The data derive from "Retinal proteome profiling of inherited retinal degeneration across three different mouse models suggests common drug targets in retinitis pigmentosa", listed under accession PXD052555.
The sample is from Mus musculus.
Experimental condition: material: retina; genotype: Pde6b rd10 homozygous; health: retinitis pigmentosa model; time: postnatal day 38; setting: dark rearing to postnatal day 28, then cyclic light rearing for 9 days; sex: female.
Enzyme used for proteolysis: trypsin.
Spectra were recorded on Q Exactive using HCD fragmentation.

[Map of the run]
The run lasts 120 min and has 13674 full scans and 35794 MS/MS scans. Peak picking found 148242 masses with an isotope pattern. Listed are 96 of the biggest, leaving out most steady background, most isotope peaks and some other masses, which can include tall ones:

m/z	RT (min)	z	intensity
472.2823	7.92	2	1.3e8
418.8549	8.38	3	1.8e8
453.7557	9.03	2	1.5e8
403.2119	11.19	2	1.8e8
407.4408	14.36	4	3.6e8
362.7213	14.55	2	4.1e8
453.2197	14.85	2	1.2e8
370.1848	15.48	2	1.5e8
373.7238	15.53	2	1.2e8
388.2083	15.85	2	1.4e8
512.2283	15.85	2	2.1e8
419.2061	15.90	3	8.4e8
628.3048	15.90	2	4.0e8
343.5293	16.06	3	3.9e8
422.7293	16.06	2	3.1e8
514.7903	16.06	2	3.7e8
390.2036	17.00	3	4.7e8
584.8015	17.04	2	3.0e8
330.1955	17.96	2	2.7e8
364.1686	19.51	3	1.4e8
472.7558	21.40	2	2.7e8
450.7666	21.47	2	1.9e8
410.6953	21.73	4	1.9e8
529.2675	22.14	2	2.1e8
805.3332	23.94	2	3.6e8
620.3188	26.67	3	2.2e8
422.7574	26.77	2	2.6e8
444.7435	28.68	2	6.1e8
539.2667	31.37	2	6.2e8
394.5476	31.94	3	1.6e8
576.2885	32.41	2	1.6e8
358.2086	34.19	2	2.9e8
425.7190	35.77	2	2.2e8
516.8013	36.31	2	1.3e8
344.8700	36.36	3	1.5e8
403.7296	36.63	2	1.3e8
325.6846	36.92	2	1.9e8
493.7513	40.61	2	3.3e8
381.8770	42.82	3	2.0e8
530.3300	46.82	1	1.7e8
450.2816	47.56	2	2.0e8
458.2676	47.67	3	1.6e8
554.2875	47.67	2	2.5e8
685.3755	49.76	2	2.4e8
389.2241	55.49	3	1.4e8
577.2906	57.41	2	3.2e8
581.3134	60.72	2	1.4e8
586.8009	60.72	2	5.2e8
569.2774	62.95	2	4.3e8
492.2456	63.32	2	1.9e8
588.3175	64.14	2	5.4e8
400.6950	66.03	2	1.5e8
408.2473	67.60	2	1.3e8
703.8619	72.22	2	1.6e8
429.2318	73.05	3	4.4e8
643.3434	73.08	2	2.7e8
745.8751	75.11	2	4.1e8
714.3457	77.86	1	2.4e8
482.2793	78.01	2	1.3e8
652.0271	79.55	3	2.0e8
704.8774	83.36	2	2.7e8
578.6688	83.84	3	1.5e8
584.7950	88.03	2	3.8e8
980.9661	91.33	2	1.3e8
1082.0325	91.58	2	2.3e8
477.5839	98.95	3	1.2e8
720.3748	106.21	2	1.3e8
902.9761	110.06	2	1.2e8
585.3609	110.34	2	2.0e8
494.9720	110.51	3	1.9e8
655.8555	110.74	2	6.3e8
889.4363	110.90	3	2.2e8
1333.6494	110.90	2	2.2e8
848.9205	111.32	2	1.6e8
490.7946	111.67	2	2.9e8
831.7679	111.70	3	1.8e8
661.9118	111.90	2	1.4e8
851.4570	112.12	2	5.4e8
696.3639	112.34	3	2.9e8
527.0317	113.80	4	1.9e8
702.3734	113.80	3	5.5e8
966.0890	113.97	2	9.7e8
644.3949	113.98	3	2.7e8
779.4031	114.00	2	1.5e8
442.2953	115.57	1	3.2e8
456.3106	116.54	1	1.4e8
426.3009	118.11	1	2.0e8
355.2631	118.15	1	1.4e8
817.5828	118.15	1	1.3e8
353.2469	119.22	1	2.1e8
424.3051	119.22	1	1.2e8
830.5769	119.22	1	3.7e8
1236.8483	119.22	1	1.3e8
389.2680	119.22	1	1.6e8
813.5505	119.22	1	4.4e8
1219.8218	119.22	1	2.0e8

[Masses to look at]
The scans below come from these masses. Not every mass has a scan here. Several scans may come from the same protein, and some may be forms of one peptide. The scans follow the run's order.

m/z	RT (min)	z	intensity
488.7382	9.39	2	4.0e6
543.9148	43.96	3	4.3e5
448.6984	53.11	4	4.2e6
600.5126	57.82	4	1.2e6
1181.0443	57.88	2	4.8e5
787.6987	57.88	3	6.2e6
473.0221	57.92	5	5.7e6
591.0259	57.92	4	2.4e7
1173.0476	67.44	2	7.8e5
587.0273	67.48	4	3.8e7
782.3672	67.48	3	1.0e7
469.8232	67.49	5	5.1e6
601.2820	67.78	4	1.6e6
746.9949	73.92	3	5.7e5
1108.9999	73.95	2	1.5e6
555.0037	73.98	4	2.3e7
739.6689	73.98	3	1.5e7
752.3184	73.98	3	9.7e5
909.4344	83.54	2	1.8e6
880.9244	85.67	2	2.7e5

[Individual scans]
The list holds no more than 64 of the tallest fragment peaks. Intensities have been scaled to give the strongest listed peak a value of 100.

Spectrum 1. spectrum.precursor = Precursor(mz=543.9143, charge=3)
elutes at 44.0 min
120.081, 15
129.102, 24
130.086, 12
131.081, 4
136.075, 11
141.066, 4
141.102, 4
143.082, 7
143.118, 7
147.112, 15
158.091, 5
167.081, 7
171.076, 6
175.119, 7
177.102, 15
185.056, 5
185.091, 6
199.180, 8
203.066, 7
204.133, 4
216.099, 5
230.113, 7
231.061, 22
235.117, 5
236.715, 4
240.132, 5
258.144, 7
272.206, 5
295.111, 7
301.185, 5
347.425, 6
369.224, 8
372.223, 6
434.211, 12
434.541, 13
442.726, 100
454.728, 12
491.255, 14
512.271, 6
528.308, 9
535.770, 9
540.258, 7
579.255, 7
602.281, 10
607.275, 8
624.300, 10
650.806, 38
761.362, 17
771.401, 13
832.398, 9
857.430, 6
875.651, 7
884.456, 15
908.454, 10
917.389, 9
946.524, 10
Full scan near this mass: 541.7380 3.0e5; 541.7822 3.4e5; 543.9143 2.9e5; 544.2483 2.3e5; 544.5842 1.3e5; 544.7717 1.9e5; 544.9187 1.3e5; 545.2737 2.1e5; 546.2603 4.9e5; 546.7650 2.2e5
Proposed peptides: {"DDVPSFHAHGYQEK": 0.99}
Source protein: Beta-crystallin B2 (Crybb2, P62696)
Explained peaks: 650.806 [y11²⁺], 129.102 [y1-H2O], 231.061 [b2], 761.362 [y6], 147.112 [y1], 120.081 [imm F], 130.086 [y1-NH3], 136.075 [imm Y], 602.281 [y10²⁺], 624.300 [y5], 832.398 [y7], 607.275 [y5-NH3], 203.066 [a2], 258.144 [y2-H2O], 540.258 [PSFHA internal]

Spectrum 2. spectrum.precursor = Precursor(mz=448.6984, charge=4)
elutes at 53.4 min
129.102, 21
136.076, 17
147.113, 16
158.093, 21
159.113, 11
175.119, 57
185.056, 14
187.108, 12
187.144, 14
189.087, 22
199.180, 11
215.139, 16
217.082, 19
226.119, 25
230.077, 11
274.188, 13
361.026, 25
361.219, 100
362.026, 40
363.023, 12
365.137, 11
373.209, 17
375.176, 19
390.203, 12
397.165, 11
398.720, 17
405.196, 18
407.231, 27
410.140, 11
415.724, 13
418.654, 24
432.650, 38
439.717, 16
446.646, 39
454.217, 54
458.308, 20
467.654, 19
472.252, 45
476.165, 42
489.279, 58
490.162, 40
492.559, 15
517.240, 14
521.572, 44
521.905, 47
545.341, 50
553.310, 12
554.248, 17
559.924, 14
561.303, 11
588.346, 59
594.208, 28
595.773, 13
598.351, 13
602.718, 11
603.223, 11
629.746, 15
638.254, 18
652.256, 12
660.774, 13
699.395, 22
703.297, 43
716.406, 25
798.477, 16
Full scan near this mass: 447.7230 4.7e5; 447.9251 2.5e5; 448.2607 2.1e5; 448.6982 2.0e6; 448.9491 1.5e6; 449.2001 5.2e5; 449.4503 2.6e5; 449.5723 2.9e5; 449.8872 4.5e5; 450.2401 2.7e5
Proposed peptides: none found

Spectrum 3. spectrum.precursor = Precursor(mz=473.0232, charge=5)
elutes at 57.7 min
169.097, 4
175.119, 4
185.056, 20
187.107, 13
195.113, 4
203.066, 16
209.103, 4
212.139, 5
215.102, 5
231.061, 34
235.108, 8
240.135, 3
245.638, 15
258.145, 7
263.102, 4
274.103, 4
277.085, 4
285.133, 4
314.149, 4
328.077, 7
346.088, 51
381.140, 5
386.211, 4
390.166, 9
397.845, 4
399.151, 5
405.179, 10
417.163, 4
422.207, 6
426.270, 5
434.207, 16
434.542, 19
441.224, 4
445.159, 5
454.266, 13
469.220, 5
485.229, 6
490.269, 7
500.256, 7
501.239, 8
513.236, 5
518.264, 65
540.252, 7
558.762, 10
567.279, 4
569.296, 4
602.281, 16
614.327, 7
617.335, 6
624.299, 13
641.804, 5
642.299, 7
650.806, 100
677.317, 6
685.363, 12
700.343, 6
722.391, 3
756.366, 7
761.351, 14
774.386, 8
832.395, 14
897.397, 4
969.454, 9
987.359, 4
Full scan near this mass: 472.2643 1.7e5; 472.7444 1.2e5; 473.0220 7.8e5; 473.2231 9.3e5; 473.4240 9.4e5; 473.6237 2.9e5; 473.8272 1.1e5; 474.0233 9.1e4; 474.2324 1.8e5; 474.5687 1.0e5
Against scan 1, the neutral mass is about 731.36 Da heavier. Recurring here: that scan's y5, y6, y7, y10²⁺ and y11²⁺.
Proposed peptides: {"KM[Oxidation]EIVDDDVPSFHAHGYQEK": 0.99}
Source protein: Beta-crystallin B2 (Crybb2, P62696)
Explained peaks: 650.806 [y11²⁺], 518.264 [b4], 346.088 [DDD internal], 231.061 [DD internal], 434.542 [y11³⁺+i], 203.066 [DD-CO internal], 434.207 [y11³⁺], 602.281 [y10²⁺], 761.351 [y6], 832.395 [y7], 187.107 [VD-CO internal], 454.266 [b4-CH4SO], 624.299 [y5], 558.762 [y9²⁺], 405.179 [b3], 390.166 [M[Oxidation]EI internal], 969.454 [y8], 235.108 [SF internal], 501.239 [b4-NH3], 642.299 [y11-NH3²⁺], 500.256 [b4-H2O], 258.145 [y2-H2O], 490.269 [a4], 677.317 [PSFHAH internal], 617.335 [b5], 485.229 [y8²⁺], 700.343 [y12²⁺], 215.102 [VD internal], 641.804 [y11-H2O²⁺], 469.220 [PSFH internal], 445.159 [VDDD internal], 212.139 [b2-CH4SO], 277.085 [M[Oxidation]E internal], 209.103 [HA internal], 567.279 [y4], 285.133 [FH internal]

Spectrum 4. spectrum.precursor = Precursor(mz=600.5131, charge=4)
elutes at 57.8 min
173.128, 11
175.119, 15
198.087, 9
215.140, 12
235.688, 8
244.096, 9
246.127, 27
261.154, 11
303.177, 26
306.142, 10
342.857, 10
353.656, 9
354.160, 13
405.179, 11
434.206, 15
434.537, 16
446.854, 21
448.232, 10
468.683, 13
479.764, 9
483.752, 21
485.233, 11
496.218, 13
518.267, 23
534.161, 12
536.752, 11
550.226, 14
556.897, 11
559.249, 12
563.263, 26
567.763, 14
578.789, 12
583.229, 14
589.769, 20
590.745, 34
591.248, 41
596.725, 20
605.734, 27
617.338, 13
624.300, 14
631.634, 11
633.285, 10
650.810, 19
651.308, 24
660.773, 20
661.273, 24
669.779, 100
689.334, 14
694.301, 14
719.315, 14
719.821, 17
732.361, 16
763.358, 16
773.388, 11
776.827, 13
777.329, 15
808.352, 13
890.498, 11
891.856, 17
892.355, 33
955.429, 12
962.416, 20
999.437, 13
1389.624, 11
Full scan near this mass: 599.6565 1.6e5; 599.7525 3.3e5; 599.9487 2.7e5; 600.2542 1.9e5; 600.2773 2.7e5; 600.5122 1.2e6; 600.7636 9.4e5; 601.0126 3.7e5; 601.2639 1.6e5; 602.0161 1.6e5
Proposed peptides: not identified

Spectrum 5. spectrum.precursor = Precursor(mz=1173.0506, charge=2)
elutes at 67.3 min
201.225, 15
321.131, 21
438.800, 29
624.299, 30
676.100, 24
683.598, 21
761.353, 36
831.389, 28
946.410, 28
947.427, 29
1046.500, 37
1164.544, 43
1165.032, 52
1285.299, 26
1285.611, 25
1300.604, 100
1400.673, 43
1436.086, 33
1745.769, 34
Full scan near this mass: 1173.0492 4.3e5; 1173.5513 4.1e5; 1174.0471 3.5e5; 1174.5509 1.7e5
Relative to scan 1, the neutral mass is about 715.37 Da heavier. Recurring here: that scan's y5 and y6. Moved by the same mass: that scan's b2 to 946.410 (b8 here).
Proposed peptides: {"KMEIVDDDVPSFHAHGYQEK": 0.90}
Source protein: Beta-crystallin B2 (Crybb2, P62696)
Explained peaks: 1300.604 [y11], 761.353 [y6], 624.299 [y5], 831.389 [b7], 946.410 [b8]

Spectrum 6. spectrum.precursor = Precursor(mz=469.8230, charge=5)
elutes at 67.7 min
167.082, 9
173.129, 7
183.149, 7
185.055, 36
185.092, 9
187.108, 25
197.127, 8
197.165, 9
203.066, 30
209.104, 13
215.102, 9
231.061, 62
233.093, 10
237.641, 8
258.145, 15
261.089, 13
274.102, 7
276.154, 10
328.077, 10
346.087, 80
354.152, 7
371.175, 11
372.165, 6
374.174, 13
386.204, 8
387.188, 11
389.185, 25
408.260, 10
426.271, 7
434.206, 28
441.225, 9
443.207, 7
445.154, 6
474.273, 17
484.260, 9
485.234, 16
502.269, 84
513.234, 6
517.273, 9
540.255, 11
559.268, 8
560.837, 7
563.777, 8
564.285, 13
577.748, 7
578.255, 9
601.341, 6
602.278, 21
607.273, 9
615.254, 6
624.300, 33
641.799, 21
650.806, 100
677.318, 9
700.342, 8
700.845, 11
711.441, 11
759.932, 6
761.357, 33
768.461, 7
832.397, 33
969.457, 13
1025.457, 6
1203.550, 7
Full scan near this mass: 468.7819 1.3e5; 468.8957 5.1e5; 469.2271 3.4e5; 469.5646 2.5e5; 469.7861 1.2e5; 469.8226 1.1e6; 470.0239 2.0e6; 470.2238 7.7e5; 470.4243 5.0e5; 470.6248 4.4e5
Against scan 3, this peptide measures about 16.00 Da lighter. Recurring here: scan 3's y6, y7, y8, y8²⁺, y10²⁺, y11²⁺, y11³⁺ and y12²⁺. Shifted by that mass: scan 3's b3 to 389.185, b4 to 502.269, b5 to 601.341.
Proposed peptides: {"KMEIVDDDVPSFHAHGYQEK": 0.99}
Source protein: Beta-crystallin B2 (Crybb2, P62696)
Explained peaks: 650.806 [y11²⁺], 502.269 [b4], 346.087 [DDD internal], 231.061 [DD internal], 832.397 [y7], 761.357 [y6], 624.300 [y5], 203.066 [DD-CO internal], 434.206 [y11³⁺], 187.108 [VD-CO internal], 389.185 [b3], 602.278 [y10²⁺], 641.799 [y11-H2O²⁺], 474.273 [a4], 485.234 [y8²⁺], 258.145 [y2-H2O], 969.457 [y8], 261.089 [ME internal], 374.174 [MEI internal], 209.104 [HA internal], 540.255 [PSFHA internal], 700.845 [y12²⁺+i], 371.175 [b3-H2O], 387.188 [y3-NH3], 276.154 [y2], 233.093 [ME-CO internal], 167.082 [PS-H2O internal], 677.318 [PSFHAH internal], 484.260 [b4-H2O], 185.092 [PS internal], 215.102 [VD internal], 607.273 [y5-NH3], 386.204 [y3-H2O], 700.342 [y12²⁺], 197.127 [VP internal], 1203.550 [y10], 601.341 [b5], 445.154 [VDDD internal], 372.165 [b3-NH3]

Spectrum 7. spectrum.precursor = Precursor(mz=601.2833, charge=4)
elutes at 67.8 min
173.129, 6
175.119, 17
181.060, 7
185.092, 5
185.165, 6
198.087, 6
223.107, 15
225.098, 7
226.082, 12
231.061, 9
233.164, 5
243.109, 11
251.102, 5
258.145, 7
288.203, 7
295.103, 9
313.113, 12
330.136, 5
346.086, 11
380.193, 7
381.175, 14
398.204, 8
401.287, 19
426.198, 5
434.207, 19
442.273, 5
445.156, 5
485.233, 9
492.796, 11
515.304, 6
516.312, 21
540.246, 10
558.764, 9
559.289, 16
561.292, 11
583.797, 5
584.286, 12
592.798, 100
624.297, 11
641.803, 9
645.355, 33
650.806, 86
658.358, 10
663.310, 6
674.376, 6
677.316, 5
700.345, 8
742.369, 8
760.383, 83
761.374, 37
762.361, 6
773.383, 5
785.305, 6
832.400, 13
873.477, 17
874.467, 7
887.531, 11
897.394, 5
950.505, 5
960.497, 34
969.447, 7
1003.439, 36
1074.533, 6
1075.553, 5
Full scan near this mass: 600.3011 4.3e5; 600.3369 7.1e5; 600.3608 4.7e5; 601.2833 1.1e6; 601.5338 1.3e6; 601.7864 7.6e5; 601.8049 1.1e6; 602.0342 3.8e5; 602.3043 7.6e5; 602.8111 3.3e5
Proposed peptides: {"KME[Carbamidomethyl]IVDDDVPSFHAHGYQEK": 0.15, "[Carbamidomethyl]-KMEIVDDDVPSFHAHGYQEK": 0.10, "KM[Carbamidomethyl]EIVDDDVPSFHAHGYQEK": 0.05, "other": 0.70}
Source protein: Beta-crystallin B2 (Crybb2, P62696), if the peptide is right
Explained peaks (first sequence): 650.806 [y11²⁺], 1003.439 [b8], 434.207 [y11³⁺], 559.289 [b4], 832.400 [y7], 346.086 [DDD internal], 624.297 [y5], 658.358 [b5], 641.803 [y11-H2O²⁺], 558.764 [y9²⁺], 485.233 [y8²⁺], 700.345 [y12²⁺], 969.447 [y8], 258.145 [y2-H2O], 445.156 [VDDD internal], 773.383 [b6], 677.316 [PSFHAH internal]

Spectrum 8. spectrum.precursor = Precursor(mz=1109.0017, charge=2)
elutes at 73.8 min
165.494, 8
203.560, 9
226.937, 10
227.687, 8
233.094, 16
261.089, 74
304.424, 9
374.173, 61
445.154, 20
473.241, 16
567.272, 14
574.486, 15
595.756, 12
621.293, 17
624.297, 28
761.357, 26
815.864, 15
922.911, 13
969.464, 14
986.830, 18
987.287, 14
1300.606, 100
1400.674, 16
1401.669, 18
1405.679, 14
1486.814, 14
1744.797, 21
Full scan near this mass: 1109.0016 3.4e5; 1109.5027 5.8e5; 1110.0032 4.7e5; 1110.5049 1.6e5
Against scan 6, the neutral mass is about 128.09 Da lighter. The peaks in common include that scan's y5 and y6. Shifted by that mass: that scan's b3 to 261.089 (b2 here), b4 to 374.173 (b3 here), b5 to 473.241 (b4 here).
Proposed peptides: {"MEIVDDDVPSFHAHGYQEK": 0.90}
Source protein: Beta-crystallin B2 (Crybb2, P62696)
Explained peaks: 1300.606 [y11], 261.089 [b2], 374.173 [b3], 624.297 [y5], 761.357 [y6], 445.154 [VDDD internal], 233.094 [a2], 473.241 [b4], 567.272 [y4]

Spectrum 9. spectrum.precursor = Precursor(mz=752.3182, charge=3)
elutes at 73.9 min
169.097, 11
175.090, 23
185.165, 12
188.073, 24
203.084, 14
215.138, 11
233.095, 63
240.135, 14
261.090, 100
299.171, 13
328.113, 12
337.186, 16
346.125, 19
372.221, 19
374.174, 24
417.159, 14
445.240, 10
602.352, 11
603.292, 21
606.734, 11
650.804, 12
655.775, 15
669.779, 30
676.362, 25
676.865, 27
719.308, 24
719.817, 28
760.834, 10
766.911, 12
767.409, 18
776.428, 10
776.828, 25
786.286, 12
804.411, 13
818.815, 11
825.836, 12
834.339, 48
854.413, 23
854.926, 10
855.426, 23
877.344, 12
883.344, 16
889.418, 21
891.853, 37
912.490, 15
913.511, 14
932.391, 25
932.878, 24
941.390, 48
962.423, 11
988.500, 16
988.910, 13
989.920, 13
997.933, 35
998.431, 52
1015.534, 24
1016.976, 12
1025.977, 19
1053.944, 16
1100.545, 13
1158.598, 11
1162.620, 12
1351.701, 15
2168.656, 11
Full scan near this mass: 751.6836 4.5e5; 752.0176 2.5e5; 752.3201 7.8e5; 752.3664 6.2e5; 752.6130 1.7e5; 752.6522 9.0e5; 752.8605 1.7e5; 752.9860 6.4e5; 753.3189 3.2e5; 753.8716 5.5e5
Proposed peptides: {"MEIVDDDVPSFHAHGYQEK with a calcium ion in place of two protons (+37.947 Da); the site is not settled": 0.40, "other": 0.60}
Source protein: Beta-crystallin B2 (Crybb2, P62696), if the peptide is right
Explained peaks: 261.090 [b2], 233.095 [a2], 998.431 [y17²⁺+i], 941.390 [y16²⁺], 834.339 [y14²⁺], 891.853 [y15²⁺], 997.933 [y17²⁺], 669.779 [y11²⁺], 719.817 [b13-H2O²⁺], 932.391 [y16-H2O²⁺], 776.828 [y13²⁺], 719.308 [y12²⁺], 932.878 [y16-NH3²⁺], 374.174 [b3], 883.344 [y15-NH3²⁺], 1053.944 [y18-NH3²⁺], 825.836 [y14-NH3²⁺], 962.423 [b17-H2O²⁺]

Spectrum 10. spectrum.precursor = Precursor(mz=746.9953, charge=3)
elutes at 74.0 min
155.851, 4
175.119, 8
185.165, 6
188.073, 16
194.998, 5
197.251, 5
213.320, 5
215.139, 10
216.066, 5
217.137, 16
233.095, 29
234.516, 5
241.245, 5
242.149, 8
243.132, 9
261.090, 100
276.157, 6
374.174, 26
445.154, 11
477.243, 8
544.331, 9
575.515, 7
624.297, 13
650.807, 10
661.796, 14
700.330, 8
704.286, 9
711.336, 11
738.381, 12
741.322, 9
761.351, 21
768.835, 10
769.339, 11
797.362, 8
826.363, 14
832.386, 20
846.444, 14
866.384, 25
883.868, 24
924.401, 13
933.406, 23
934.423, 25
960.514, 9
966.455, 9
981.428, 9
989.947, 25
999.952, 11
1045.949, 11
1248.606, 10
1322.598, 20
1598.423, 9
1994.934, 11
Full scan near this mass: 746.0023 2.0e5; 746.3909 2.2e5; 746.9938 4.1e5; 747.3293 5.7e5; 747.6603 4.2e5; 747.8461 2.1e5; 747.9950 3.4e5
Compared with scan 8, this peptide measures about 21.98 Da heavier. The peaks in common include scan 8's b2, b3, y5 and y6.
Proposed peptides: {"MEIVDDDVPSFHAHGYQEK and a sodium ion in place of a proton (+21.982 Da), position not fixed by the fragments": 0.90}
Source protein: Beta-crystallin B2 (Crybb2, P62696)
Explained peaks: 261.090 [b2], 233.095 [a2], 374.174 [b3], 989.947 [y17²⁺], 883.868 [y15²⁺], 933.406 [y16²⁺], 761.351 [y6], 832.386 [y7], 826.363 [y14²⁺], 624.297 [y5], 924.401 [y16-H2O²⁺], 769.339 [y13²⁺+i], 1045.949 [y18-NH3²⁺], 650.807 [y11²⁺], 215.139 [EI-CO internal], 768.835 [y13²⁺], 243.132 [EI internal], 981.428 [y17-NH3²⁺], 741.322 [precursor-NH3³⁺], 704.286 [b12²⁺], 700.330 [y12²⁺], 276.157 [y2]

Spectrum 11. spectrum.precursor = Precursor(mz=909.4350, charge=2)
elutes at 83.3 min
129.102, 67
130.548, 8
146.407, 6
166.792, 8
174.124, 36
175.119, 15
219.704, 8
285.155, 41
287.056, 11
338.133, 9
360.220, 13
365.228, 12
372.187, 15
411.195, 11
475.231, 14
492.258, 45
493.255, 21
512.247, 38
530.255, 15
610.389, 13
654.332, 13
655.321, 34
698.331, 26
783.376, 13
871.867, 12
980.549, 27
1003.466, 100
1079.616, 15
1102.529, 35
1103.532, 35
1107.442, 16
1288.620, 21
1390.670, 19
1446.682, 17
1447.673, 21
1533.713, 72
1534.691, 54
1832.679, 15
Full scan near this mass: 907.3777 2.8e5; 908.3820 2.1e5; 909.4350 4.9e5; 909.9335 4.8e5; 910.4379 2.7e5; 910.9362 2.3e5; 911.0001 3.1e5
Proposed peptides: {"[Carbamidomethyl]-VQSGTWVGYQYPGYR": 0.75, "other": 0.25}
Source protein: Beta-crystallin B2 (Crybb2, P62696), if the peptide is right
Explained peaks: 1003.466 [y8], 1533.713 [y13], 129.102 [a1], 492.258 [y4], 285.155 [b2], 512.247 [b5-H2O], 1103.532 [y9+i], 1102.529 [y9], 655.321 [y5], 698.331 [b6-H2O], 1288.620 [y10], 1446.682 [y12], 372.187 [b3], 175.119 [y1], 530.255 [b5], 475.231 [y4-NH3], 783.376 [y6], 411.195 [b4-H2O]

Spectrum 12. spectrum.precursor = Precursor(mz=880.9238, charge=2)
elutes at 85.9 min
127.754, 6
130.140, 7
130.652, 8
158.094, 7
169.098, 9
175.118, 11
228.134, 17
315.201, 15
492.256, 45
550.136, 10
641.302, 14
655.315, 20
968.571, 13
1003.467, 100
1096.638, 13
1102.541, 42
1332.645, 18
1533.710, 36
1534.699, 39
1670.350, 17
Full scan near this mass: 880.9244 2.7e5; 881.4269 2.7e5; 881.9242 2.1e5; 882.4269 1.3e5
Proposed peptides: {"VQSGTWVGYQYPGYR": 0.90}
Source protein: Beta-crystallin B2 (Crybb2, P62696)
Explained peaks: 1003.467 [y8], 492.256 [y4], 1102.541 [y9], 1533.710 [y13], 655.315 [y5], 228.134 [b2], 641.302 [b6-H2O], 175.118 [y1], 158.094 [y1-NH3]

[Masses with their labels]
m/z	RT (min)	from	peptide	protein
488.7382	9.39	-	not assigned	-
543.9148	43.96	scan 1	DDVPSFHAHGYQEK	Crybb2
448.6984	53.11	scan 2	not assigned	-
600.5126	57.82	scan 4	not assigned	-
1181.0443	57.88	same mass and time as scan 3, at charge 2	KM[Oxidation]EIVDDDVPSFHAHGYQEK	Crybb2
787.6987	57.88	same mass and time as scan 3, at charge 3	KM[Oxidation]EIVDDDVPSFHAHGYQEK	Crybb2
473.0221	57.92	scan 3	KM[Oxidation]EIVDDDVPSFHAHGYQEK	Crybb2
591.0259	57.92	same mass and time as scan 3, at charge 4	KM[Oxidation]EIVDDDVPSFHAHGYQEK	Crybb2
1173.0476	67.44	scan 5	KMEIVDDDVPSFHAHGYQEK	Crybb2
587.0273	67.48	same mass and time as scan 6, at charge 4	KMEIVDDDVPSFHAHGYQEK	Crybb2
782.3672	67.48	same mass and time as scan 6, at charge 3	KMEIVDDDVPSFHAHGYQEK	Crybb2
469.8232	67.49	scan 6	KMEIVDDDVPSFHAHGYQEK	Crybb2
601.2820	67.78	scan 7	KME[Carbamidomethyl]IVDDDVPSFHAHGYQEK (only a guess)	Crybb2, if the peptide is right
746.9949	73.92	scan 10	MEIVDDDVPSFHAHGYQEK, carrying a sodium ion in place of a proton (+21.982 Da) at an undetermined site	Crybb2
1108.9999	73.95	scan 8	MEIVDDDVPSFHAHGYQEK	Crybb2
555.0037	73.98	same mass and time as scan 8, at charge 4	MEIVDDDVPSFHAHGYQEK	Crybb2
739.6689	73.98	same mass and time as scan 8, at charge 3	MEIVDDDVPSFHAHGYQEK	Crybb2
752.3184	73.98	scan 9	MEIVDDDVPSFHAHGYQEK with a calcium ion in place of two protons (+37.947 Da) (unlocalised) (only a guess)	Crybb2, if the peptide is right
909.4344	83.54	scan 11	[Carbamidomethyl]-VQSGTWVGYQYPGYR (uncertain)	Crybb2, if the peptide is right
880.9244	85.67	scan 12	VQSGTWVGYQYPGYR	Crybb2

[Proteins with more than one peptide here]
- Scans 1, 3, 5, 6, 8, 10 and 12: 4 peptides of Beta-crystallin B2 (Crybb2, P62696). These scans cover residues 121-140 and 146-160 of its 205 residues. Scans 7, 9 and 11 may belong here too.